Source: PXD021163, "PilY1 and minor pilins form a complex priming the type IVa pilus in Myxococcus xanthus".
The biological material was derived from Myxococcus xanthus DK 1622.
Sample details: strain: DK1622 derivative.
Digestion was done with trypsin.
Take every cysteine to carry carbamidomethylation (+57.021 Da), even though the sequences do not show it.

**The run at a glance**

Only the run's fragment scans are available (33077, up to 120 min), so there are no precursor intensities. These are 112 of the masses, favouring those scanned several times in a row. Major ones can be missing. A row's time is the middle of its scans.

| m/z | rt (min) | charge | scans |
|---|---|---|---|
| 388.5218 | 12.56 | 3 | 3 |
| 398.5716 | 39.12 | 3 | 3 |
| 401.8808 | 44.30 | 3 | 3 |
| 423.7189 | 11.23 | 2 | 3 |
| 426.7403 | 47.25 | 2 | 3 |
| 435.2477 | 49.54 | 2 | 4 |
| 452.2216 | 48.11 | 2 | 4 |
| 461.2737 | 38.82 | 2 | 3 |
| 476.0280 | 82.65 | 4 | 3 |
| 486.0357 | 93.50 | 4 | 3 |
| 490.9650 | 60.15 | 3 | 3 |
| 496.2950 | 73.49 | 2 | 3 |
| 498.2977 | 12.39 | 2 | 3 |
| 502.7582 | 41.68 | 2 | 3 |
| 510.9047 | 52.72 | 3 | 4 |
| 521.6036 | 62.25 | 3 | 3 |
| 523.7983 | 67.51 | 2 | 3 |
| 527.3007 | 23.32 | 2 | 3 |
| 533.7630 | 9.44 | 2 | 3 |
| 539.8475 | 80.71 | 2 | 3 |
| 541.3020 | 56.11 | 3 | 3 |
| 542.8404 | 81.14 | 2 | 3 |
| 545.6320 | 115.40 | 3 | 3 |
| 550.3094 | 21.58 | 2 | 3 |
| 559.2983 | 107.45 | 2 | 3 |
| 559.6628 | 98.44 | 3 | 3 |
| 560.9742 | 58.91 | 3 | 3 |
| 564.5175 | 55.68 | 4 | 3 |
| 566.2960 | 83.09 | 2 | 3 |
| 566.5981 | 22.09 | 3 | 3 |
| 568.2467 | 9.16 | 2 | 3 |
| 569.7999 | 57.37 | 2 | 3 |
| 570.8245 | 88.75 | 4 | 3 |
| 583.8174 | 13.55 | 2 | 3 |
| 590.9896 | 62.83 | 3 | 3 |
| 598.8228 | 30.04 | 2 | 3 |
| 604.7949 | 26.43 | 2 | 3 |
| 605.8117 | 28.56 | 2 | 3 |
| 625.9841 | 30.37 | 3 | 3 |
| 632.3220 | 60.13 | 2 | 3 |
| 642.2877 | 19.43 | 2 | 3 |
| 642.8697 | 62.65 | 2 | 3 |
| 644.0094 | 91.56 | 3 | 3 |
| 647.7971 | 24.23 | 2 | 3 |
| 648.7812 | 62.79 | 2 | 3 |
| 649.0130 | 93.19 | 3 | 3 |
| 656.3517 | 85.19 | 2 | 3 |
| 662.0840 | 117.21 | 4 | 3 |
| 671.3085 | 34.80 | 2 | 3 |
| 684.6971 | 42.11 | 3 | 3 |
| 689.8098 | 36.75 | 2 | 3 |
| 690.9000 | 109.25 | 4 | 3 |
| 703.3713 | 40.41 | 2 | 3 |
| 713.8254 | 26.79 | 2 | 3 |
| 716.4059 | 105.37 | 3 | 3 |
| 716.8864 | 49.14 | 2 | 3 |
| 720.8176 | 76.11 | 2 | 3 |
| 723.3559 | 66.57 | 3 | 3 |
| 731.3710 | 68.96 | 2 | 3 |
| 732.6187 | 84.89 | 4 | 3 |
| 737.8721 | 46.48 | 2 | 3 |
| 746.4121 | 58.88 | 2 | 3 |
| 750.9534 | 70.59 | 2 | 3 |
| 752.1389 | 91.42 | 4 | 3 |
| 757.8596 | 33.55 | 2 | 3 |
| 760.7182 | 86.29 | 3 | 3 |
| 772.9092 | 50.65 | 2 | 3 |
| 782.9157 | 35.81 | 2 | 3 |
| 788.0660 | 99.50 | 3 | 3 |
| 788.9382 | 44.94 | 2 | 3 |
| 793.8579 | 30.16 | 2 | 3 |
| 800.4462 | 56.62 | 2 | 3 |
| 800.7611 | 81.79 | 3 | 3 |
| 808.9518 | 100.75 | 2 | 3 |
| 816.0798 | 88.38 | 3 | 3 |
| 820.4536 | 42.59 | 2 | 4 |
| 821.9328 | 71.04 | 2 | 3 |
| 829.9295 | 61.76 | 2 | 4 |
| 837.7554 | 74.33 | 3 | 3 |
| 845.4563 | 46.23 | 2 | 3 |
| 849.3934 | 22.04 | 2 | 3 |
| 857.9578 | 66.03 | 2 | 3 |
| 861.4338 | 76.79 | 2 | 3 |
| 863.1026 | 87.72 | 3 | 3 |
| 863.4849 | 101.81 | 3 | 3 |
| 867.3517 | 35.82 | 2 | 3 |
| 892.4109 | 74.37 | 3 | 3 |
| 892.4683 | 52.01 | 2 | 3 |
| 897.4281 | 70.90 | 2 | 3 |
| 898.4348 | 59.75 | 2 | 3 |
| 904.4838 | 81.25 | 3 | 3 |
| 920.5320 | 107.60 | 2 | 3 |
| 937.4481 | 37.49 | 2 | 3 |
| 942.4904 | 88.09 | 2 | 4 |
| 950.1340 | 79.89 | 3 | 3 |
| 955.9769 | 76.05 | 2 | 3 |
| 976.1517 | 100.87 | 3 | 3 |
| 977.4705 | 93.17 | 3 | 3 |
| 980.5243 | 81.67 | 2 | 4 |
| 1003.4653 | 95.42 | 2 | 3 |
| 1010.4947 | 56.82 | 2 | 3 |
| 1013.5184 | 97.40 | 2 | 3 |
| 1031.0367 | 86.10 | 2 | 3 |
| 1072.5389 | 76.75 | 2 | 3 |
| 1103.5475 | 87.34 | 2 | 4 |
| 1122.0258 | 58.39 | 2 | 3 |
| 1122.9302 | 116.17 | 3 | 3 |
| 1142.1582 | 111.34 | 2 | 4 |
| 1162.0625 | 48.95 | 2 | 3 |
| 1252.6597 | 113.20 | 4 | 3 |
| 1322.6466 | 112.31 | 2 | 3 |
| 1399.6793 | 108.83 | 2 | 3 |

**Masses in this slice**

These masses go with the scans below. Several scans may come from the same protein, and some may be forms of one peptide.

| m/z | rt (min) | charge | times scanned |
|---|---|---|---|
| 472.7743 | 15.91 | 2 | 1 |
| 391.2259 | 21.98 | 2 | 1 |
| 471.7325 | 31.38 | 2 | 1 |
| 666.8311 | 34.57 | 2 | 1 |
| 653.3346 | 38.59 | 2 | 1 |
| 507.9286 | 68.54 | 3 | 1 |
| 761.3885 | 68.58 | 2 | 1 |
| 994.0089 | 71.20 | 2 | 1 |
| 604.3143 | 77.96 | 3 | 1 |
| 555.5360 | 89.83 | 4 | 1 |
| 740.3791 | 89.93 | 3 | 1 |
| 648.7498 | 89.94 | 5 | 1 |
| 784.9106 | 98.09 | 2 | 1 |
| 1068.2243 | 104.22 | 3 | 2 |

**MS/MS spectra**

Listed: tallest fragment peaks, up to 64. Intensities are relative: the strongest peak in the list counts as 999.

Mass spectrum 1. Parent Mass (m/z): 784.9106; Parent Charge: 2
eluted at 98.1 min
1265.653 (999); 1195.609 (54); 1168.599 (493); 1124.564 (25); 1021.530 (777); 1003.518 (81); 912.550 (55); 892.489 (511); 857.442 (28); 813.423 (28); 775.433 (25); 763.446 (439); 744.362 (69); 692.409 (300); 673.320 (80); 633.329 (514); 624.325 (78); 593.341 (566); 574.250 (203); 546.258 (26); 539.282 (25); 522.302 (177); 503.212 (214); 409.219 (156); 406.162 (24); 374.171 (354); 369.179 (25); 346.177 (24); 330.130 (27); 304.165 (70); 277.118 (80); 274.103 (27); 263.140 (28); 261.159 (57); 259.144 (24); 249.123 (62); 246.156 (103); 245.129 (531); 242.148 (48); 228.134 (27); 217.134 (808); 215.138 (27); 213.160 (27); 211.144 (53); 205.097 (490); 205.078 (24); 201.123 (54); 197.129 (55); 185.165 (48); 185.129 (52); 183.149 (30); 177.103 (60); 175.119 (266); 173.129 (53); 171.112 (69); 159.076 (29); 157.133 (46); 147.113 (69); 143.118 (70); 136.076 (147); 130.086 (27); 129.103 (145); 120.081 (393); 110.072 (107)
Peptide: FGVPFEEAVALYAR
Conf.: 99%
From: Diaminopimelate decarboxylase (lysA, Q1CZV7)
Annotation:
1265.653 (999) [y(11)]; 1195.609 (54) [n/a]; 1168.599 (493) [y(10)]; 1124.564 (25) [n/a]; 1021.530 (777) [y(9)]; 1003.518 (81) [y(9)-H2O]; 912.550 (55) [n/a]; 892.489 (511) [y(8)]; 857.442 (28) [n/a]; 813.423 (28) [n/a]; 775.433 (25) [n/a]; 763.446 (439) [y(7)]; 744.362 (69) [n/a]; 692.409 (300) [y(6)]; 673.320 (80) [internal PFEEAV]; 633.329 (514) [y(11)²⁺]; 624.325 (78) [y(11)-H2O²⁺]; 593.341 (566) [y(5)]; 574.250 (203) [internal PFEEA]; 546.258 (26) [n/a]; 539.282 (25) [n/a]; 522.302 (177) [y(4)]; 503.212 (214) [internal PFEE]; 409.219 (156) [y(3)]; 406.162 (24) [internal FEE]; 374.171 (354) [internal PFE]; 369.179 (25) [n/a]; 346.177 (24) [n/a]; 330.130 (27) [internal EEA]; 304.165 (70) [b(3)]; 277.118 (80) [internal FE]; 274.103 (27) [n/a]; 263.140 (28) [n/a]; 261.159 (57) [n/a]; 259.144 (24) [n/a]; 249.123 (62) [internal FE-CO]; 246.156 (103) [y(2)]; 245.129 (531) [internal PF]; 242.148 (48) [internal AVA]; 228.134 (27) [n/a]; 217.134 (808) [internal PF-CO]; 215.138 (27) [n/a]; 213.160 (27) [n/a]; 211.144 (53) [n/a]; 205.097 (490) [b(2)]; 205.078 (24) [n/a]; 201.123 (54) [n/a]; 197.129 (55) [internal VP]; 185.165 (48) [n/a]; 185.129 (52) [internal AL]; 183.149 (30) [n/a]; 177.103 (60) [a(2)]; 175.119 (266) [y(1)]; 173.129 (53) [n/a]; 171.112 (69) [internal AV]; 159.076 (29) [n/a]; 157.133 (46) [internal AL-CO]; 147.113 (69) [n/a]; 143.118 (70) [internal AV-CO]; 136.076 (147) [imm Y]; 130.086 (27) [n/a]; 129.103 (145) [n/a]; 120.081 (393) [imm F]; 110.072 (107) [n/a]

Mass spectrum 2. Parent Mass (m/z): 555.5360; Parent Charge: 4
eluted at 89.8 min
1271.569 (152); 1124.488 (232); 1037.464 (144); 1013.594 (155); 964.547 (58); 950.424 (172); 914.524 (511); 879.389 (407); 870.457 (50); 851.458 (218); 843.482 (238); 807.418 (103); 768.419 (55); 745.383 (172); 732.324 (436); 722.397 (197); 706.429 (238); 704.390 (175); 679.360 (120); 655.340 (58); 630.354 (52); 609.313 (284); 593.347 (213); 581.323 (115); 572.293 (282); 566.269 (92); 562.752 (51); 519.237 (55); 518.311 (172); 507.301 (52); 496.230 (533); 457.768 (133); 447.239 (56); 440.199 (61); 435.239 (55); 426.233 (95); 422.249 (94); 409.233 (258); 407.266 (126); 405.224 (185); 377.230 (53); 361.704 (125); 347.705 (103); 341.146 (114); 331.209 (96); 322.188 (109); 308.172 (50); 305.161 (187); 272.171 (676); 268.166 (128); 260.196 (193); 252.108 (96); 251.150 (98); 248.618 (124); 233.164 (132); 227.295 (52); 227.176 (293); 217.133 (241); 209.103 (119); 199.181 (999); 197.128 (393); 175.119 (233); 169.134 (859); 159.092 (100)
Peptide: LIPFGGHLLFSSAFCYHPR
Conf.: 99%
From: Uncharacterized protein (MXAN_3513, Q1D6L6)
Annotation:
1271.569 (152) [y(10)]; 1124.488 (232) [y(9)]; 1037.464 (144) [y(8)]; 1013.594 (155) [n/a]; 964.547 (58) [n/a]; 950.424 (172) [y(7)]; 914.524 (511) [n/a]; 879.389 (407) [y(6)]; 870.457 (50) [n/a]; 851.458 (218) [n/a]; 843.482 (238) [n/a]; 807.418 (103) [n/a]; 768.419 (55) [n/a]; 745.383 (172) [n/a]; 732.324 (436) [y(5)]; 722.397 (197) [b(7)]; 706.429 (238) [n/a]; 704.390 (175) [b(7)-H2O]; 679.360 (120) [n/a]; 655.340 (58) [n/a]; 630.354 (52) [n/a]; 609.313 (284) [internal PFGGHL]; 593.347 (213) [n/a]; 581.323 (115) [n/a]; 572.293 (282) [y(4)]; 566.269 (92) [n/a]; 562.752 (51) [y(9)²⁺]; 519.237 (55) [y(8)²⁺]; 518.311 (172) [n/a]; 507.301 (52) [n/a]; 496.230 (533) [internal PFGGH]; 457.768 (133) [n/a]; 447.239 (56) [n/a]; 440.199 (61) [y(6)²⁺]; 435.239 (55) [n/a]; 426.233 (95) [n/a]; 422.249 (94) [n/a]; 409.233 (258) [y(3)]; 407.266 (126) [n/a]; 405.224 (185) [n/a]; 377.230 (53) [n/a]; 361.704 (125) [b(7)²⁺]; 347.705 (103) [n/a]; 341.146 (114) [n/a]; 331.209 (96) [n/a]; 322.188 (109) [n/a]; 308.172 (50) [internal GHL]; 305.161 (187) [n/a]; 272.171 (676) [y(2)]; 268.166 (128) [n/a]; 260.196 (193) [n/a]; 252.108 (96) [internal GGH]; 251.150 (98) [n/a]; 248.618 (124) [n/a]; 233.164 (132) [n/a]; 227.295 (52) [n/a]; 227.176 (293) [b(2)]; 217.133 (241) [n/a]; 209.103 (119) [n/a]; 199.181 (999) [a(2)]; 197.128 (393) [n/a]; 175.119 (233) [y(1)]; 169.134 (859) [n/a]; 159.092 (100) [n/a]

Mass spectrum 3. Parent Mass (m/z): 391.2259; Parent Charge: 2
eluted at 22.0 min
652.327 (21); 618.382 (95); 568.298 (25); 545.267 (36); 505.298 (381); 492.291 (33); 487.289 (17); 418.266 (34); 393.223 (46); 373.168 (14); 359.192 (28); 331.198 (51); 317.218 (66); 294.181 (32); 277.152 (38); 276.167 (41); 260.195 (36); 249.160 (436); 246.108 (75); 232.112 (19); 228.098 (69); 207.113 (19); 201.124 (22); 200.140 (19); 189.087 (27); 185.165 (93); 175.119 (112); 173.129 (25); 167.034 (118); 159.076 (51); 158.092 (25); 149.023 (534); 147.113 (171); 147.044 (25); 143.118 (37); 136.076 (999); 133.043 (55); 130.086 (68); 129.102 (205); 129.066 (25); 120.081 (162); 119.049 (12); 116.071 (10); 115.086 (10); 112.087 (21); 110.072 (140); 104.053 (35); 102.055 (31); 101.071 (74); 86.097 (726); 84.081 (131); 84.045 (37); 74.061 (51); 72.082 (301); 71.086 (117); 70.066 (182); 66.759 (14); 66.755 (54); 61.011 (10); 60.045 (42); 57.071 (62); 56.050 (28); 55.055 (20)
Peptide: YISTGLK
Conf.: 99%
From: Diaminopimelate decarboxylase (lysA, Q1CZV7)
Annotation:
652.327 (21) [n/a]; 618.382 (95) [y(6)]; 568.298 (25) [n/a]; 545.267 (36) [n/a]; 505.298 (381) [y(5)]; 492.291 (33) [n/a]; 487.289 (17) [y(5)-H2O]; 418.266 (34) [y(4)]; 393.223 (46) [n/a]; 373.168 (14) [n/a]; 359.192 (28) [internal ISTG]; 331.198 (51) [n/a]; 317.218 (66) [y(3)]; 294.181 (32) [n/a]; 277.152 (38) [b(2)]; 276.167 (41) [n/a]; 260.195 (36) [y(2)]; 249.160 (436) [a(2)]; 246.108 (75) [internal STG]; 232.112 (19) [n/a]; 228.098 (69) [internal STG-H2O]; 207.113 (19) [n/a]; 201.124 (22) [y(4)-NH3²⁺]; 200.140 (19) [n/a]; 189.087 (27) [internal ST]; 185.165 (93) [n/a]; 175.119 (112) [n/a]; 173.129 (25) [n/a]; 167.034 (118) [n/a]; 159.076 (51) [internal TG]; 158.092 (25) [n/a]; 149.023 (534) [n/a]; 147.113 (171) [y(1)]; 147.044 (25) [n/a]; 143.118 (37) [n/a]; 136.076 (999) [imm Y]; 133.043 (55) [n/a]; 130.086 (68) [y(1)-NH3]; 129.102 (205) [y(1)-H2O]; 129.066 (25) [n/a]; 120.081 (162) [n/a]; 119.049 (12) [n/a]; 116.071 (10) [n/a]; 115.086 (10) [n/a]; 112.087 (21) [n/a]; 110.072 (140) [n/a]; 104.053 (35) [n/a]; 102.055 (31) [n/a]; 101.071 (74) [n/a]; 86.097 (726) [imm L/I]; 84.081 (131) [imm K-NH3]; 84.045 (37) [n/a]; 74.061 (51) [imm T]; 72.082 (301) [n/a]; 71.086 (117) [n/a]; 70.066 (182) [n/a]; 66.759 (14) [n/a]; 66.755 (54) [n/a]; 61.011 (10) [n/a]; 60.045 (42) [imm S]; 57.071 (62) [n/a]; 56.050 (28) [n/a]; 55.055 (20) [n/a]

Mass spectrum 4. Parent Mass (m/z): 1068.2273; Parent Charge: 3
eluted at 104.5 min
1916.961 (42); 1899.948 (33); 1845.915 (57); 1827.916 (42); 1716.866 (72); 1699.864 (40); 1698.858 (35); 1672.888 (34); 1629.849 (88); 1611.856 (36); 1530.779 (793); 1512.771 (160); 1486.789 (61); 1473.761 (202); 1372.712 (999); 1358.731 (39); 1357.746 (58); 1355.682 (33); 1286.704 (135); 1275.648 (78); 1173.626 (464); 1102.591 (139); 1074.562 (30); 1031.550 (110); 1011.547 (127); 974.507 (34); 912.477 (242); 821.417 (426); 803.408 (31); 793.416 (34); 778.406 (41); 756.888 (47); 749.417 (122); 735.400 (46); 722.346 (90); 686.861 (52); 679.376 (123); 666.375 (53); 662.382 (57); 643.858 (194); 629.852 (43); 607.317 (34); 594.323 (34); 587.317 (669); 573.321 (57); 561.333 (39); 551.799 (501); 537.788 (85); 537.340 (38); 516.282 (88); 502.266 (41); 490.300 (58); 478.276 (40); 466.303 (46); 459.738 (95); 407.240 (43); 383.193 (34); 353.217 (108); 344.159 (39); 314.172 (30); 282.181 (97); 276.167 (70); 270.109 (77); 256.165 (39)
Peptide: GVLHAEDVPLAAIAESVGTPTYVYSTATLTR
Conf.: 99%
From: Diaminopimelate decarboxylase (lysA, Q1CZV7)
Annotation:
1916.961 (42) [y(18)]; 1899.948 (33) [y(18)-NH3]; 1845.915 (57) [y(17)]; 1827.916 (42) [y(17)-H2O]; 1716.866 (72) [y(16)]; 1699.864 (40) [y(16)-NH3]; 1698.858 (35) [y(16)-H2O]; 1672.888 (34) [b(17)]; 1629.849 (88) [y(15)]; 1611.856 (36) [n/a]; 1530.779 (793) [y(14)]; 1512.771 (160) [y(14)-H2O]; 1486.789 (61) [b(15)]; 1473.761 (202) [y(13)]; 1372.712 (999) [y(12)]; 1358.731 (39) [n/a]; 1357.746 (58) [b(14)]; 1355.682 (33) [y(12)-NH3]; 1286.704 (135) [b(13)]; 1275.648 (78) [y(11)]; 1173.626 (464) [b(12)]; 1102.591 (139) [b(11)]; 1074.562 (30) [n/a]; 1031.550 (110) [b(10)]; 1011.547 (127) [y(9)]; 974.507 (34) [n/a]; 912.477 (242) [y(8)]; 821.417 (426) [b(8)]; 803.408 (31) [b(8)-H2O]; 793.416 (34) [a(8)]; 778.406 (41) [b(16)-H2O²⁺]; 756.888 (47) [y(14)-H2O²⁺]; 749.417 (122) [y(7)]; 735.400 (46) [n/a]; 722.346 (90) [b(7)]; 686.861 (52) [y(12)²⁺]; 679.376 (123) [b(14)²⁺]; 666.375 (53) [n/a]; 662.382 (57) [y(6)]; 643.858 (194) [b(13)²⁺]; 629.852 (43) [n/a]; 607.317 (34) [b(6)]; 594.323 (34) [n/a]; 587.317 (669) [b(12)²⁺]; 573.321 (57) [n/a]; 561.333 (39) [y(5)]; 551.799 (501) [b(11)²⁺]; 537.788 (85) [n/a]; 537.340 (38) [internal PLAAIA]; 516.282 (88) [b(10)²⁺]; 502.266 (41) [n/a]; 490.300 (58) [y(4)]; 478.276 (40) [b(5)]; 466.303 (46) [internal PLAAI]; 459.738 (95) [b(9)²⁺]; 407.240 (43) [b(4)]; 383.193 (34) [n/a]; 353.217 (108) [internal PLAA]; 344.159 (39) [n/a]; 314.172 (30) [internal IAE]; 282.181 (97) [internal PLA]; 276.167 (70) [y(2)]; 270.109 (77) [n/a]; 256.165 (39) [internal LAA]

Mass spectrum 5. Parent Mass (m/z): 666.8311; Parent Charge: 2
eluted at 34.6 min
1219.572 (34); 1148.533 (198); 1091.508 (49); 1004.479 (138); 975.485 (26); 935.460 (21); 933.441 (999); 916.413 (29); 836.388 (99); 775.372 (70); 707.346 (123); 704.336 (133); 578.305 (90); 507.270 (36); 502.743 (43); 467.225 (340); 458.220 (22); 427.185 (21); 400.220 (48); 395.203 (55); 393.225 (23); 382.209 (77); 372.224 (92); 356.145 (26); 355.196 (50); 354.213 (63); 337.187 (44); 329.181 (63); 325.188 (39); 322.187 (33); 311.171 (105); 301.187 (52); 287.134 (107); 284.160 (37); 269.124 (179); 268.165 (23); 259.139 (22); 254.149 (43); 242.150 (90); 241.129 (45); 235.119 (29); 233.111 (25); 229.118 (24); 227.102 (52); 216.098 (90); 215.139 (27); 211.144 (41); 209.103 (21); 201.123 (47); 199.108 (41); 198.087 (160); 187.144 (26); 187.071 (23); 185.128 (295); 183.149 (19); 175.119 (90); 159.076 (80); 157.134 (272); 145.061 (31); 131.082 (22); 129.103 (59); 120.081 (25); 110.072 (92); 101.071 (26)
Peptide: LAGSAPEEANAFR
Conf.: 99%
From: Uncharacterized protein (MXAN_3513, Q1D6L6)
Annotation:
1219.572 (34) [y(12)]; 1148.533 (198) [y(11)]; 1091.508 (49) [y(10)]; 1004.479 (138) [y(9)]; 975.485 (26) [n/a]; 935.460 (21) [n/a]; 933.441 (999) [y(8)]; 916.413 (29) [y(8)-NH3]; 836.388 (99) [y(7)]; 775.372 (70) [n/a]; 707.346 (123) [y(6)]; 704.336 (133) [n/a]; 578.305 (90) [y(5)]; 507.270 (36) [y(4)]; 502.743 (43) [y(9)²⁺]; 467.225 (340) [y(8)²⁺]; 458.220 (22) [y(8)-H2O²⁺]; 427.185 (21) [internal APEE]; 400.220 (48) [b(5)]; 395.203 (55) [n/a]; 393.225 (23) [y(3)]; 382.209 (77) [b(5)-H2O]; 372.224 (92) [a(5)]; 356.145 (26) [internal PEE]; 355.196 (50) [n/a]; 354.213 (63) [n/a]; 337.187 (44) [n/a]; 329.181 (63) [b(4)]; 325.188 (39) [n/a]; 322.187 (33) [y(2)]; 311.171 (105) [b(4)-H2O]; 301.187 (52) [a(4)]; 287.134 (107) [internal AGSA]; 284.160 (37) [n/a]; 269.124 (179) [n/a]; 268.165 (23) [n/a]; 259.139 (22) [n/a]; 254.149 (43) [n/a]; 242.150 (90) [b(3)]; 241.129 (45) [n/a]; 235.119 (29) [n/a]; 233.111 (25) [n/a]; 229.118 (24) [n/a]; 227.102 (52) [internal PE]; 216.098 (90) [internal AGS]; 215.139 (27) [n/a]; 211.144 (41) [n/a]; 209.103 (21) [n/a]; 201.123 (47) [n/a]; 199.108 (41) [internal PE-CO]; 198.087 (160) [internal AGS-H2O]; 187.144 (26) [n/a]; 187.071 (23) [n/a]; 185.128 (295) [b(2)]; 183.149 (19) [n/a]; 175.119 (90) [y(1)]; 159.076 (80) [internal SA]; 157.134 (272) [a(2)]; 145.061 (31) [internal GS]; 131.082 (22) [internal SA-CO]; 129.103 (59) [n/a]; 120.081 (25) [imm F]; 110.072 (92) [n/a]; 101.071 (26) [n/a]

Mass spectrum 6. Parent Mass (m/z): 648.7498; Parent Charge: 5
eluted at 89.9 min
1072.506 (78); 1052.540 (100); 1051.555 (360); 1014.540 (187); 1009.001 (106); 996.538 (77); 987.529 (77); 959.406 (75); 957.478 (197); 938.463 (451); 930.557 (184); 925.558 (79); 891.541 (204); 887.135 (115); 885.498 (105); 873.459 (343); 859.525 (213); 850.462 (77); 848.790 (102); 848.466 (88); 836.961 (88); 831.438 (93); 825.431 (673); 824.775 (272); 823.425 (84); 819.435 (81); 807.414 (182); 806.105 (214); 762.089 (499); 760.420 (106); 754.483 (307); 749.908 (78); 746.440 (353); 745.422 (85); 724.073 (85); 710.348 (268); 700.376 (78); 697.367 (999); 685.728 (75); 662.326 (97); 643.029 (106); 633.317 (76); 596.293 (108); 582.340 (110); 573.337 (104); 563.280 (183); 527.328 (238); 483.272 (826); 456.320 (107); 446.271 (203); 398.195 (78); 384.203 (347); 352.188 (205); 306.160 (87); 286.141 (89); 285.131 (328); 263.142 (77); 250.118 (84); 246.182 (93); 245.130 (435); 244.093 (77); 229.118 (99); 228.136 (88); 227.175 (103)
Peptide: HFVVVDAGMNDLLRPALYEAHHGLQPLVK
Conf.: 99%
From: Diaminopimelate decarboxylase (lysA, Q1CZV7)
Annotation:
1072.506 (78) [n/a]; 1052.540 (100) [n/a]; 1051.555 (360) [n/a]; 1014.540 (187) [n/a]; 1009.001 (106) [n/a]; 996.538 (77) [n/a]; 987.529 (77) [n/a]; 959.406 (75) [n/a]; 957.478 (197) [n/a]; 938.463 (451) [b(9)-H2O]; 930.557 (184) [n/a]; 925.558 (79) [n/a]; 891.541 (204) [y(8)]; 887.135 (115) [n/a]; 885.498 (105) [n/a]; 873.459 (343) [n/a]; 859.525 (213) [n/a]; 850.462 (77) [n/a]; 848.790 (102) [n/a]; 848.466 (88) [n/a]; 836.961 (88) [y(15)²⁺]; 831.438 (93) [n/a]; 825.431 (673) [b(8)]; 824.775 (272) [y(22)³⁺]; 823.425 (84) [n/a]; 819.435 (81) [n/a]; 807.414 (182) [b(8)-H2O]; 806.105 (214) [n/a]; 762.089 (499) [y(20)³⁺]; 760.420 (106) [n/a]; 754.483 (307) [y(7)]; 749.908 (78) [n/a]; 746.440 (353) [n/a]; 745.422 (85) [n/a]; 724.073 (85) [y(19)³⁺]; 710.348 (268) [n/a]; 700.376 (78) [n/a]; 697.367 (999) [b(6)]; 685.728 (75) [y(18)³⁺]; 662.326 (97) [n/a]; 643.029 (106) [n/a]; 633.317 (76) [n/a]; 596.293 (108) [n/a]; 582.340 (110) [b(5)]; 573.337 (104) [n/a]; 563.280 (183) [n/a]; 527.328 (238) [n/a]; 483.272 (826) [b(4)]; 456.320 (107) [y(4)]; 446.271 (203) [y(8)²⁺]; 398.195 (78) [n/a]; 384.203 (347) [b(3)]; 352.188 (205) [n/a]; 306.160 (87) [n/a]; 286.141 (89) [internal VDA]; 285.131 (328) [b(2)]; 263.142 (77) [n/a]; 250.118 (84) [n/a]; 246.182 (93) [y(2)]; 245.130 (435) [n/a]; 244.093 (77) [internal DAG]; 229.118 (99) [internal DL]; 228.136 (88) [n/a]; 227.175 (103) [internal LL]

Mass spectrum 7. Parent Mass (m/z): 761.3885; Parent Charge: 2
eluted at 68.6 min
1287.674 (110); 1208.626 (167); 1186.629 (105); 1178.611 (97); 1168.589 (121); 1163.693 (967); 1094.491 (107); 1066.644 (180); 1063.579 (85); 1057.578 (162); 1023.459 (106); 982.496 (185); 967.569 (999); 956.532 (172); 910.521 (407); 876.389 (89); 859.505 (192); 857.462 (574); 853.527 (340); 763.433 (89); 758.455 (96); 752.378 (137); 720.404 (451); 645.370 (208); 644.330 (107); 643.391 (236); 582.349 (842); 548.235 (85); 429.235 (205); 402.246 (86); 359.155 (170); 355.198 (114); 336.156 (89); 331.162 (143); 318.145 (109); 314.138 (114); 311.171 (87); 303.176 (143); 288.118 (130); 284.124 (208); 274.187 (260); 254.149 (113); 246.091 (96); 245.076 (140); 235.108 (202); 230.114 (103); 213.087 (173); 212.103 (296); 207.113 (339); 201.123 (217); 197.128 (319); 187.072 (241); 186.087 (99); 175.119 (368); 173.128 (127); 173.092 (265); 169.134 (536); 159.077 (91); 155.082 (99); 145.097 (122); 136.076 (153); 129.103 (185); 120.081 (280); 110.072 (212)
Peptide: SFTETVHGLFEVR
Conf.: 99%
From: Uncharacterized protein (MXAN_3513, Q1D6L6)
Annotation:
1287.674 (110) [y(11)]; 1208.626 (167) [n/a]; 1186.629 (105) [y(10)]; 1178.611 (97) [n/a]; 1168.589 (121) [n/a]; 1163.693 (967) [n/a]; 1094.491 (107) [n/a]; 1066.644 (180) [n/a]; 1063.579 (85) [n/a]; 1057.578 (162) [y(9)]; 1023.459 (106) [n/a]; 982.496 (185) [n/a]; 967.569 (999) [n/a]; 956.532 (172) [y(8)]; 910.521 (407) [n/a]; 876.389 (89) [n/a]; 859.505 (192) [n/a]; 857.462 (574) [y(7)]; 853.527 (340) [n/a]; 763.433 (89) [n/a]; 758.455 (96) [n/a]; 752.378 (137) [parent-H2O²⁺]; 720.404 (451) [y(6)]; 645.370 (208) [y(5)-H2O]; 644.330 (107) [n/a]; 643.391 (236) [n/a]; 582.349 (842) [n/a]; 548.235 (85) [b(5)-H2O]; 429.235 (205) [y(7)²⁺]; 402.246 (86) [n/a]; 359.155 (170) [n/a]; 355.198 (114) [n/a]; 336.156 (89) [b(3)]; 331.162 (143) [n/a]; 318.145 (109) [b(3)-H2O]; 314.138 (114) [n/a]; 311.171 (87) [n/a]; 303.176 (143) [n/a]; 288.118 (130) [n/a]; 284.124 (208) [n/a]; 274.187 (260) [y(2)]; 254.149 (113) [n/a]; 246.091 (96) [n/a]; 245.076 (140) [n/a]; 235.108 (202) [b(2)]; 230.114 (103) [n/a]; 213.087 (173) [n/a]; 212.103 (296) [n/a]; 207.113 (339) [a(2)]; 201.123 (217) [n/a]; 197.128 (319) [n/a]; 187.072 (241) [n/a]; 186.087 (99) [n/a]; 175.119 (368) [y(1)]; 173.128 (127) [n/a]; 173.092 (265) [n/a]; 169.134 (536) [n/a]; 159.077 (91) [n/a]; 155.082 (99) [n/a]; 145.097 (122) [n/a]; 136.076 (153) [n/a]; 129.103 (185) [n/a]; 120.081 (280) [imm F]; 110.072 (212) [imm H]
Probably co-isolated: ATGEPVGGPLGALVQR, 2+, precursor 761.43. Ions: 173.092 -> b(2), 230.114 -> b(3), 303.176 -> y(2), 359.155 -> b(4), 402.246 -> y(3), 643.391 -> y(6), 853.527 -> y(8), 967.569 -> y(10), 1163.693 -> y(12)

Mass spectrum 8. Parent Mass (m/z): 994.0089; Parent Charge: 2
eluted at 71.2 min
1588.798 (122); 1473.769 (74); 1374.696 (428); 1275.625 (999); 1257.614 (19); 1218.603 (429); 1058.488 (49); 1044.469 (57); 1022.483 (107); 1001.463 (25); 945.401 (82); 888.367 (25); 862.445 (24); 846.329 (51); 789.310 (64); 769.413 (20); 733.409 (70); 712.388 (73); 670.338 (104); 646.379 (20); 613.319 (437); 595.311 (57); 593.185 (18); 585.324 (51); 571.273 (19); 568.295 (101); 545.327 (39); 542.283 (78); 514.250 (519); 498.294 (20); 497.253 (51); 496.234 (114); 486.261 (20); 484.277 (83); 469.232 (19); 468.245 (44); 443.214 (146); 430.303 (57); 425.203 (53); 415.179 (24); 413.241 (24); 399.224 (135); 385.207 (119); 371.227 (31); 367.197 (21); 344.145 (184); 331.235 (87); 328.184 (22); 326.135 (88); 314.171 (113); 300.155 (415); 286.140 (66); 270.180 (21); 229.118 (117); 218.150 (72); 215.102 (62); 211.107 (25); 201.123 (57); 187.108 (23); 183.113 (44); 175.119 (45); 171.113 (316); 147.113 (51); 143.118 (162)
Peptide: AVEVDVVGPVCESTDVLAK
Conf.: 99%
From: Diaminopimelate decarboxylase (lysA, Q1CZV7)
Annotation:
1588.798 (122) [y(15)]; 1473.769 (74) [y(14)]; 1374.696 (428) [y(13)]; 1275.625 (999) [y(12)]; 1257.614 (19) [y(12)-H2O]; 1218.603 (429) [y(11)]; 1058.488 (49) [n/a]; 1044.469 (57) [n/a]; 1022.483 (107) [y(9)]; 1001.463 (25) [n/a]; 945.401 (82) [n/a]; 888.367 (25) [n/a]; 862.445 (24) [y(8)]; 846.329 (51) [n/a]; 789.310 (64) [n/a]; 769.413 (20) [b(8)]; 733.409 (70) [y(7)]; 712.388 (73) [b(7)]; 670.338 (104) [n/a]; 646.379 (20) [y(6)]; 613.319 (437) [b(6)]; 595.311 (57) [b(6)-H2O]; 593.185 (18) [n/a]; 585.324 (51) [a(6)]; 571.273 (19) [n/a]; 568.295 (101) [n/a]; 545.327 (39) [y(5)]; 542.283 (78) [n/a]; 514.250 (519) [b(5)]; 498.294 (20) [n/a]; 497.253 (51) [n/a]; 496.234 (114) [n/a]; 486.261 (20) [n/a]; 484.277 (83) [n/a]; 469.232 (19) [n/a]; 468.245 (44) [n/a]; 443.214 (146) [internal VEVD]; 430.303 (57) [y(4)]; 425.203 (53) [n/a]; 415.179 (24) [n/a]; 413.241 (24) [internal VDVV]; 399.224 (135) [b(4)]; 385.207 (119) [n/a]; 371.227 (31) [a(4)]; 367.197 (21) [n/a]; 344.145 (184) [internal EVD]; 331.235 (87) [y(3)]; 328.184 (22) [internal VEV]; 326.135 (88) [internal EVD-H2O]; 314.171 (113) [internal VDV]; 300.155 (415) [b(3)]; 286.140 (66) [n/a]; 270.180 (21) [n/a]; 229.118 (117) [internal VE]; 218.150 (72) [y(2)]; 215.102 (62) [internal VD]; 211.107 (25) [internal VE-H2O]; 201.123 (57) [y(2)-NH3]; 187.108 (23) [internal VD-CO]; 183.113 (44) [n/a]; 175.119 (45) [n/a]; 171.113 (316) [b(2)]; 147.113 (51) [y(1)]; 143.118 (162) [a(2)]

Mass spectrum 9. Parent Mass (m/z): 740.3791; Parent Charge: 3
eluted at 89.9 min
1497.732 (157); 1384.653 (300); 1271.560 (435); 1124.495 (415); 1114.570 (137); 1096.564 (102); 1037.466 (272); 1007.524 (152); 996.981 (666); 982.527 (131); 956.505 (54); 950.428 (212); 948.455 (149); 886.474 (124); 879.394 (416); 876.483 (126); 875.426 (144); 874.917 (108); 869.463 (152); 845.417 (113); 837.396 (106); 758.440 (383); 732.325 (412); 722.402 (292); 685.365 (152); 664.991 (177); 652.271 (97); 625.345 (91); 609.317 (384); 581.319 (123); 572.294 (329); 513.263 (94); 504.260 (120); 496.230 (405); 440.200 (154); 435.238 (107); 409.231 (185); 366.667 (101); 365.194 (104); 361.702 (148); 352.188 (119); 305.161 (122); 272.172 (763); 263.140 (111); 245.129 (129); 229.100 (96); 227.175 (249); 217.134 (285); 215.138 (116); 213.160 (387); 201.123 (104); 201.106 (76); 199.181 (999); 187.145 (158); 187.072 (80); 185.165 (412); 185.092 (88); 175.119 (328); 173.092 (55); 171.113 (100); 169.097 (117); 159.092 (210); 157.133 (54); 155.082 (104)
The same neutral mass as scan 2, in a different charge state and at about the same time. Recurring here: scan 2's y(4), y(5), y(6), y(6)²⁺, y(7), y(8), y(9) and y(10).
Peptide: LIPFGGHLLFSSAFCYHPR
Conf.: 99%
From: Uncharacterized protein (MXAN_3513, Q1D6L6)
Annotation:
1497.732 (157) [y(12)]; 1384.653 (300) [y(11)]; 1271.560 (435) [y(10)]; 1124.495 (415) [y(9)]; 1114.570 (137) [n/a]; 1096.564 (102) [n/a]; 1037.466 (272) [y(8)]; 1007.524 (152) [n/a]; 996.981 (666) [y(17)²⁺]; 982.527 (131) [n/a]; 956.505 (54) [n/a]; 950.428 (212) [y(7)]; 948.455 (149) [y(16)²⁺]; 886.474 (124) [n/a]; 879.394 (416) [y(6)]; 876.483 (126) [n/a]; 875.426 (144) [y(15)²⁺+i]; 874.917 (108) [y(15)²⁺]; 869.463 (152) [n/a]; 845.417 (113) [n/a]; 837.396 (106) [y(14)-H2O²⁺]; 758.440 (383) [n/a]; 732.325 (412) [y(5)]; 722.402 (292) [b(7)]; 685.365 (152) [n/a]; 664.991 (177) [y(17)³⁺]; 652.271 (97) [n/a]; 625.345 (91) [n/a]; 609.317 (384) [internal PFGGHL]; 581.319 (123) [n/a]; 572.294 (329) [y(4)]; 513.263 (94) [n/a]; 504.260 (120) [n/a]; 496.230 (405) [internal PFGGH]; 440.200 (154) [y(6)²⁺]; 435.238 (107) [n/a]; 409.231 (185) [y(3)]; 366.667 (101) [y(5)²⁺]; 365.194 (104) [internal GGHL]; 361.702 (148) [b(7)²⁺]; 352.188 (119) [n/a]; 305.161 (122) [n/a]; 272.172 (763) [y(2)]; 263.140 (111) [n/a]; 245.129 (129) [internal PF]; 229.100 (96) [n/a]; 227.175 (249) [b(2)]; 217.134 (285) [internal PF-CO]; 215.138 (116) [n/a]; 213.160 (387) [n/a]; 201.123 (104) [n/a]; 201.106 (76) [n/a]; 199.181 (999) [a(2)]; 187.145 (158) [n/a]; 187.072 (80) [n/a]; 185.165 (412) [n/a]; 185.092 (88) [n/a]; 175.119 (328) [y(1)]; 173.092 (55) [n/a]; 171.113 (100) [n/a]; 169.097 (117) [n/a]; 159.092 (210) [n/a]; 157.133 (54) [n/a]; 155.082 (104) [n/a]

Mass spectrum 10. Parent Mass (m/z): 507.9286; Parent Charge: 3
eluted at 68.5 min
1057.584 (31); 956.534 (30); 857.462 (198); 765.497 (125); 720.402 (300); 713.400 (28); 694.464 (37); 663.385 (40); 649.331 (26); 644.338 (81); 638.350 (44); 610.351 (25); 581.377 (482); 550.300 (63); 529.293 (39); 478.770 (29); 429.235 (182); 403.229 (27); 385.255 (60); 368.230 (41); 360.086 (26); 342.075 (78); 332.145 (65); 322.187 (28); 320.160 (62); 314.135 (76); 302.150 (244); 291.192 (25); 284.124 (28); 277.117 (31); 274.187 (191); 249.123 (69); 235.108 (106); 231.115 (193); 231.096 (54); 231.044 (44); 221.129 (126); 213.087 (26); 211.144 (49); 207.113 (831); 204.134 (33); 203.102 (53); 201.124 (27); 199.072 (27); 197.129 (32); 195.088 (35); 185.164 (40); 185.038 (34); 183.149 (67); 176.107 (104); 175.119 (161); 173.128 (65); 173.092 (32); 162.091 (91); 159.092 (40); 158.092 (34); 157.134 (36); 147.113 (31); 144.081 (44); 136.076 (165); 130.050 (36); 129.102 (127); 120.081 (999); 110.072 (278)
Same neutral mass as scan 7, in a different charge state and at about the same time. Shared peaks include that scan's b(2), y(1), y(2), y(6), y(7), y(7)²⁺, y(8) and y(9).
Peptide: SFTETVHGLFEVR
Conf.: 99%
From: Uncharacterized protein (MXAN_3513, Q1D6L6)
Annotation:
1057.584 (31) [y(9)]; 956.534 (30) [y(8)]; 857.462 (198) [y(7)]; 765.497 (125) [n/a]; 720.402 (300) [y(6)]; 713.400 (28) [n/a]; 694.464 (37) [n/a]; 663.385 (40) [y(5)]; 649.331 (26) [n/a]; 644.338 (81) [y(11)²⁺]; 638.350 (44) [n/a]; 610.351 (25) [n/a]; 581.377 (482) [n/a]; 550.300 (63) [y(4)]; 529.293 (39) [y(9)²⁺]; 478.770 (29) [y(8)²⁺]; 429.235 (182) [y(7)²⁺]; 403.229 (27) [y(3)]; 385.255 (60) [n/a]; 368.230 (41) [n/a]; 360.086 (26) [n/a]; 342.075 (78) [n/a]; 332.145 (65) [internal TET]; 322.187 (28) [n/a]; 320.160 (62) [n/a]; 314.135 (76) [internal TET-H2O]; 302.150 (244) [n/a]; 291.192 (25) [n/a]; 284.124 (28) [n/a]; 277.117 (31) [internal FE]; 274.187 (191) [y(2)]; 249.123 (69) [n/a]; 235.108 (106) [b(2)]; 231.115 (193) [n/a]; 231.096 (54) [internal TE]; 231.044 (44) [n/a]; 221.129 (126) [n/a]; 213.087 (26) [internal TE-H2O]; 211.144 (49) [n/a]; 207.113 (831) [a(2)]; 204.134 (33) [n/a]; 203.102 (53) [internal TE-CO]; 201.124 (27) [internal TV]; 199.072 (27) [n/a]; 197.129 (32) [n/a]; 195.088 (35) [internal HG]; 185.164 (40) [n/a]; 185.038 (34) [n/a]; 183.149 (67) [n/a]; 176.107 (104) [n/a]; 175.119 (161) [y(1)]; 173.128 (65) [internal TV-CO]; 173.092 (32) [n/a]; 162.091 (91) [n/a]; 159.092 (40) [n/a]; 158.092 (34) [y(1)-NH3]; 157.134 (36) [n/a]; 147.113 (31) [n/a]; 144.081 (44) [n/a]; 136.076 (165) [n/a]; 130.050 (36) [n/a]; 129.102 (127) [n/a]; 120.081 (999) [imm F]; 110.072 (278) [imm H]
Probably co-isolated: FTALPVPIR, 2+, precursor 507.31. Ions: 249.123 -> b(2), 320.160 -> b(3), 385.255 -> y(3), 581.377 -> y(5), 694.464 -> y(6), 765.497 -> y(7)

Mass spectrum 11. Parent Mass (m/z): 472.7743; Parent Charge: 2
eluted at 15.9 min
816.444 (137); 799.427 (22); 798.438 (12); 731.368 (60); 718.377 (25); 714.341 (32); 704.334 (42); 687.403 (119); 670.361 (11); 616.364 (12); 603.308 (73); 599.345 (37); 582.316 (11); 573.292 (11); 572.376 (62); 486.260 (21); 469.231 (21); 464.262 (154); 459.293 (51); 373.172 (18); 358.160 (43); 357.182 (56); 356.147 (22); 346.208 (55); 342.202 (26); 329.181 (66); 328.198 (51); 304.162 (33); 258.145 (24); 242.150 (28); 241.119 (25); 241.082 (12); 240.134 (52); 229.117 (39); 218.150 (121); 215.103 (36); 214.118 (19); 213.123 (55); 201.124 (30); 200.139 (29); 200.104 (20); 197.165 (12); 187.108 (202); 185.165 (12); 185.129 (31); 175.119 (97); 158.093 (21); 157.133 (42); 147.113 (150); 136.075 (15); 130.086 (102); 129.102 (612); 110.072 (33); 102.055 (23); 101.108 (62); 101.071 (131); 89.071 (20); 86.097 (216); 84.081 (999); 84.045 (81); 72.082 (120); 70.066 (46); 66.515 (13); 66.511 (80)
Peptide: KEDLLQAK
Conf.: 99%
From: Uncharacterized protein (MXAN_3513, Q1D6L6)
Annotation:
816.444 (137) [y(7)]; 799.427 (22) [y(7)-NH3]; 798.438 (12) [b(7)]; 731.368 (60) [n/a]; 718.377 (25) [n/a]; 714.341 (32) [n/a]; 704.334 (42) [n/a]; 687.403 (119) [y(6)]; 670.361 (11) [n/a]; 616.364 (12) [n/a]; 603.308 (73) [n/a]; 599.345 (37) [b(5)]; 582.316 (11) [b(5)-NH3]; 573.292 (11) [n/a]; 572.376 (62) [y(5)]; 486.260 (21) [b(4)]; 469.231 (21) [b(4)-NH3]; 464.262 (154) [parent-NH3²⁺]; 459.293 (51) [y(4)]; 373.172 (18) [b(3)]; 358.160 (43) [internal EDL]; 357.182 (56) [n/a]; 356.147 (22) [b(3)-NH3]; 346.208 (55) [y(3)]; 342.202 (26) [internal DLL]; 329.181 (66) [y(3)-NH3]; 328.198 (51) [y(3)-H2O]; 304.162 (33) [n/a]; 258.145 (24) [b(2)]; 242.150 (28) [n/a]; 241.119 (25) [b(2)-NH3]; 241.082 (12) [n/a]; 240.134 (52) [b(2)-H2O]; 229.117 (39) [n/a]; 218.150 (121) [y(2)]; 215.103 (36) [n/a]; 214.118 (19) [n/a]; 213.123 (55) [n/a]; 201.124 (30) [y(2)-NH3]; 200.139 (29) [y(2)-H2O]; 200.104 (20) [n/a]; 197.165 (12) [n/a]; 187.108 (202) [n/a]; 185.165 (12) [n/a]; 185.129 (31) [n/a]; 175.119 (97) [n/a]; 158.093 (21) [n/a]; 157.133 (42) [n/a]; 147.113 (150) [y(1)]; 136.075 (15) [n/a]; 130.086 (102) [y(1)-NH3]; 129.102 (612) [y(1)-H2O]; 110.072 (33) [n/a]; 102.055 (23) [imm E]; 101.108 (62) [a(1)]; 101.071 (131) [imm Q]; 89.071 (20) [n/a]; 86.097 (216) [imm L/I]; 84.081 (999) [imm K-NH3]; 84.045 (81) [imm E-H2O]; 72.082 (120) [n/a]; 70.066 (46) [n/a]; 66.515 (13) [n/a]; 66.511 (80) [n/a]

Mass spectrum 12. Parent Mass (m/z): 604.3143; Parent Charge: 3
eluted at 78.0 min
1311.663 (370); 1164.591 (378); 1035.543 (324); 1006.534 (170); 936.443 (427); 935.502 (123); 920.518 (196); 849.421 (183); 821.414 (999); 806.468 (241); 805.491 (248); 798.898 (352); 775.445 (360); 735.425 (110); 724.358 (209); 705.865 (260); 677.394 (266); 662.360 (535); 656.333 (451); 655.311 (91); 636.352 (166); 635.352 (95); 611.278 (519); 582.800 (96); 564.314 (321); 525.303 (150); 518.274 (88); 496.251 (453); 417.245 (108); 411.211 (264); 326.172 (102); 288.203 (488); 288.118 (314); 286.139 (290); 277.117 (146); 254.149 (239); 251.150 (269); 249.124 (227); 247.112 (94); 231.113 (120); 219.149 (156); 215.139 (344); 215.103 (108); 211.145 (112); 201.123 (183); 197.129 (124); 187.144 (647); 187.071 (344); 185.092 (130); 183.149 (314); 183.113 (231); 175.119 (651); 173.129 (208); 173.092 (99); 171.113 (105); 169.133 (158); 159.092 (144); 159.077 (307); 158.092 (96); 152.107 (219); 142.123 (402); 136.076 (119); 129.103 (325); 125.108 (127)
Peptide: LTGEVFEDDKLFELR
Conf.: 99%
From: Uncharacterized protein (MXAN_3513, Q1D6L6)
Annotation:
1311.663 (370) [y(10)]; 1164.591 (378) [y(9)]; 1035.543 (324) [y(8)]; 1006.534 (170) [n/a]; 936.443 (427) [n/a]; 935.502 (123) [n/a]; 920.518 (196) [y(7)]; 849.421 (183) [y(14)²⁺]; 821.414 (999) [n/a]; 806.468 (241) [n/a]; 805.491 (248) [y(6)]; 798.898 (352) [y(13)²⁺]; 775.445 (360) [n/a]; 735.425 (110) [n/a]; 724.358 (209) [n/a]; 705.865 (260) [y(11)²⁺]; 677.394 (266) [y(5)]; 662.360 (535) [n/a]; 656.333 (451) [y(10)²⁺]; 655.311 (91) [n/a]; 636.352 (166) [n/a]; 635.352 (95) [n/a]; 611.278 (519) [n/a]; 582.800 (96) [y(9)²⁺]; 564.314 (321) [y(4)]; 525.303 (150) [n/a]; 518.274 (88) [y(8)²⁺]; 496.251 (453) [n/a]; 417.245 (108) [y(3)]; 411.211 (264) [n/a]; 326.172 (102) [n/a]; 288.203 (488) [y(2)]; 288.118 (314) [internal TGE]; 286.139 (290) [internal GEV]; 277.117 (146) [n/a]; 254.149 (239) [b(3)-H2O]; 251.150 (269) [n/a]; 249.124 (227) [n/a]; 247.112 (94) [n/a]; 231.113 (120) [n/a]; 219.149 (156) [n/a]; 215.139 (344) [b(2)]; 215.103 (108) [n/a]; 211.145 (112) [n/a]; 201.123 (183) [n/a]; 197.129 (124) [b(2)-H2O]; 187.144 (647) [a(2)]; 187.071 (344) [n/a]; 185.092 (130) [n/a]; 183.149 (314) [n/a]; 183.113 (231) [n/a]; 175.119 (651) [y(1)]; 173.129 (208) [n/a]; 173.092 (99) [n/a]; 171.113 (105) [n/a]; 169.133 (158) [n/a]; 159.092 (144) [n/a]; 159.077 (307) [n/a]; 158.092 (96) [y(1)-NH3]; 152.107 (219) [n/a]; 142.123 (402) [n/a]; 136.076 (119) [n/a]; 129.103 (325) [n/a]; 125.108 (127) [n/a]

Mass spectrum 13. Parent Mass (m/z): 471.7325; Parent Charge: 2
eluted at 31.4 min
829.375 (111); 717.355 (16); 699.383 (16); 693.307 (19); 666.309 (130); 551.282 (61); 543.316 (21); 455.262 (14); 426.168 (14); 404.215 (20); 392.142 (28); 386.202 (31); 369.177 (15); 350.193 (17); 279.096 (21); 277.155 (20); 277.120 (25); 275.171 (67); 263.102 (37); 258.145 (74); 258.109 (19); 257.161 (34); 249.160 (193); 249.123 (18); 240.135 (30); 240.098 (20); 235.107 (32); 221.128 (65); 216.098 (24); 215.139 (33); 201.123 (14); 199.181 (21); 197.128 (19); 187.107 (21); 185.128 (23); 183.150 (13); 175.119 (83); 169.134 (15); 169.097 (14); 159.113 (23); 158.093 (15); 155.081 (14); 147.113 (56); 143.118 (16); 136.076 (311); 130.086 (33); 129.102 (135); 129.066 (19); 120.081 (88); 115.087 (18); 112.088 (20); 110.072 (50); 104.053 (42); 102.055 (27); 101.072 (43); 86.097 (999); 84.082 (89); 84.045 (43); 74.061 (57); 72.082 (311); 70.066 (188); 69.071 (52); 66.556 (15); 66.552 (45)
Peptide: IYDFEQK
Conf.: 99%
From: Uncharacterized protein (MXAN_3513, Q1D6L6)
Annotation:
829.375 (111) [y(6)]; 717.355 (16) [n/a]; 699.383 (16) [n/a]; 693.307 (19) [n/a]; 666.309 (130) [y(5)]; 551.282 (61) [y(4)]; 543.316 (21) [n/a]; 455.262 (14) [n/a]; 426.168 (14) [internal YDF]; 404.215 (20) [y(3)]; 392.142 (28) [internal DFE]; 386.202 (31) [y(3)-H2O]; 369.177 (15) [n/a]; 350.193 (17) [n/a]; 279.096 (21) [internal YD]; 277.155 (20) [b(2)]; 277.120 (25) [internal FE]; 275.171 (67) [y(2)]; 263.102 (37) [internal DF]; 258.145 (74) [y(2)-NH3]; 258.109 (19) [internal EQ]; 257.161 (34) [y(2)-H2O]; 249.160 (193) [a(2)]; 249.123 (18) [internal FE-CO]; 240.135 (30) [n/a]; 240.098 (20) [internal EQ-H2O]; 235.107 (32) [internal DF-CO]; 221.128 (65) [n/a]; 216.098 (24) [n/a]; 215.139 (33) [n/a]; 201.123 (14) [n/a]; 199.181 (21) [n/a]; 197.128 (19) [n/a]; 187.107 (21) [n/a]; 185.128 (23) [n/a]; 183.150 (13) [n/a]; 175.119 (83) [n/a]; 169.134 (15) [n/a]; 169.097 (14) [n/a]; 159.113 (23) [n/a]; 158.093 (15) [n/a]; 155.081 (14) [n/a]; 147.113 (56) [y(1)]; 143.118 (16) [n/a]; 136.076 (311) [imm Y]; 130.086 (33) [y(1)-NH3]; 129.102 (135) [y(1)-H2O]; 129.066 (19) [n/a]; 120.081 (88) [imm F]; 115.087 (18) [n/a]; 112.088 (20) [n/a]; 110.072 (50) [n/a]; 104.053 (42) [n/a]; 102.055 (27) [imm E]; 101.072 (43) [imm Q]; 86.097 (999) [imm L/I]; 84.082 (89) [imm K-NH3]; 84.045 (43) [imm E-H2O]; 74.061 (57) [n/a]; 72.082 (311) [n/a]; 70.066 (188) [n/a]; 69.071 (52) [n/a]; 66.556 (15) [n/a]; 66.552 (45) [n/a]

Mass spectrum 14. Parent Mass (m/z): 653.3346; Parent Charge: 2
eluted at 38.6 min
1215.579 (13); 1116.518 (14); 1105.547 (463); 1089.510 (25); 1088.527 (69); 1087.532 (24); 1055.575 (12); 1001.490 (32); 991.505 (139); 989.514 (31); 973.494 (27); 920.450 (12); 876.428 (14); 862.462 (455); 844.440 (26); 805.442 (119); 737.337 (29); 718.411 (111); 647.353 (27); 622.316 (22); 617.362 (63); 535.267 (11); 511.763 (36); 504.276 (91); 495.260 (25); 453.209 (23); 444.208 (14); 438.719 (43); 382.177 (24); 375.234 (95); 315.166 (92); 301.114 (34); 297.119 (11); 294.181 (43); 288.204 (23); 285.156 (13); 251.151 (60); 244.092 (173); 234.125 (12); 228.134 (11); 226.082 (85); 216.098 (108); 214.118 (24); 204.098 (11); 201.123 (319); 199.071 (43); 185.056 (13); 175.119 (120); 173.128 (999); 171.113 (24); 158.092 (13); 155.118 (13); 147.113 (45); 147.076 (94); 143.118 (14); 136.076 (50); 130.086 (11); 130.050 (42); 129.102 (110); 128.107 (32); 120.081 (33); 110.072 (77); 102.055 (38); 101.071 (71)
Peptide: TVNEGSTLESLR
Conf.: 99%
From: Peptidase, U32 family (MXAN_5839, Q1D047)
Annotation:
1215.579 (13) [n/a]; 1116.518 (14) [n/a]; 1105.547 (463) [y(10)]; 1089.510 (25) [n/a]; 1088.527 (69) [y(10)-NH3]; 1087.532 (24) [y(10)-H2O]; 1055.575 (12) [n/a]; 1001.490 (32) [n/a]; 991.505 (139) [y(9)]; 989.514 (31) [n/a]; 973.494 (27) [y(9)-H2O]; 920.450 (12) [n/a]; 876.428 (14) [n/a]; 862.462 (455) [y(8)]; 844.440 (26) [n/a]; 805.442 (119) [y(7)]; 737.337 (29) [n/a]; 718.411 (111) [y(6)]; 647.353 (27) [n/a]; 622.316 (22) [n/a]; 617.362 (63) [y(5)]; 535.267 (11) [n/a]; 511.763 (36) [n/a]; 504.276 (91) [y(4)]; 495.260 (25) [n/a]; 453.209 (23) [n/a]; 444.208 (14) [b(4)]; 438.719 (43) [n/a]; 382.177 (24) [n/a]; 375.234 (95) [y(3)]; 315.166 (92) [b(3)]; 301.114 (34) [internal NEG]; 297.119 (11) [n/a]; 294.181 (43) [n/a]; 288.204 (23) [y(2)]; 285.156 (13) [n/a]; 251.151 (60) [n/a]; 244.092 (173) [internal NE]; 234.125 (12) [n/a]; 228.134 (11) [n/a]; 226.082 (85) [internal NE-H2O]; 216.098 (108) [internal NE-CO]; 214.118 (24) [internal VN]; 204.098 (11) [n/a]; 201.123 (319) [b(2)]; 199.071 (43) [n/a]; 185.056 (13) [n/a]; 175.119 (120) [y(1)]; 173.128 (999) [a(2)]; 171.113 (24) [n/a]; 158.092 (13) [y(1)-NH3]; 155.118 (13) [n/a]; 147.113 (45) [n/a]; 147.076 (94) [n/a]; 143.118 (14) [n/a]; 136.076 (50) [n/a]; 130.086 (11) [n/a]; 130.050 (42) [n/a]; 129.102 (110) [n/a]; 128.107 (32) [n/a]; 120.081 (33) [n/a]; 110.072 (77) [n/a]; 102.055 (38) [imm E]; 101.071 (71) [n/a]

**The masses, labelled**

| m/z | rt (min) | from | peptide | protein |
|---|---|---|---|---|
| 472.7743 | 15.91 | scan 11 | KEDLLQAK | Uncharacterized protein (Q1D6L6) |
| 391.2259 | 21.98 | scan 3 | YISTGLK | lysA |
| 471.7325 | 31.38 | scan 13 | IYDFEQK | Uncharacterized protein (Q1D6L6) |
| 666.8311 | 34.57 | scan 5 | LAGSAPEEANAFR | Uncharacterized protein (Q1D6L6) |
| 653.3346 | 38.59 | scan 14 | TVNEGSTLESLR | Peptidase, U32 family (Q1D047) |
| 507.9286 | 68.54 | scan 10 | SFTETVHGLFEVR | Uncharacterized protein (Q1D6L6) |
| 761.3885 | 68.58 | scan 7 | SFTETVHGLFEVR | Uncharacterized protein (Q1D6L6) |
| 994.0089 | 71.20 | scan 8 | AVEVDVVGPVCESTDVLAK | lysA |
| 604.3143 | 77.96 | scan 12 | LTGEVFEDDKLFELR | Uncharacterized protein (Q1D6L6) |
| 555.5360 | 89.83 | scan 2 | LIPFGGHLLFSSAFCYHPR | Uncharacterized protein (Q1D6L6) |
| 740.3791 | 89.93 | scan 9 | LIPFGGHLLFSSAFCYHPR | Uncharacterized protein (Q1D6L6) |
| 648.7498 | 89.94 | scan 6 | HFVVVDAGMNDLLRPALYEAHHGLQPLVK | lysA |
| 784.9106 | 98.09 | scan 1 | FGVPFEEAVALYAR | lysA |
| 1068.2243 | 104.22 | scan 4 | GVLHAEDVPLAAIAESVGTPTYVYSTATLTR | lysA |

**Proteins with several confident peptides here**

- Scans 1, 3, 4, 6 and 8: 5 peptides of Diaminopimelate decarboxylase (lysA, Q1CZV7). These scans cover residues 9-39, 161-167, 171-184, 299-327 and 332-350 of its 413 residues.
- Scans 2, 5, 7, 9, 10, 11, 12 and 13: 6 peptides of Uncharacterized protein (MXAN_3513, Q1D6L6). These scans cover residues 32-39, 45-59, 89-114, 153-171 and 218-224 of its 226 residues.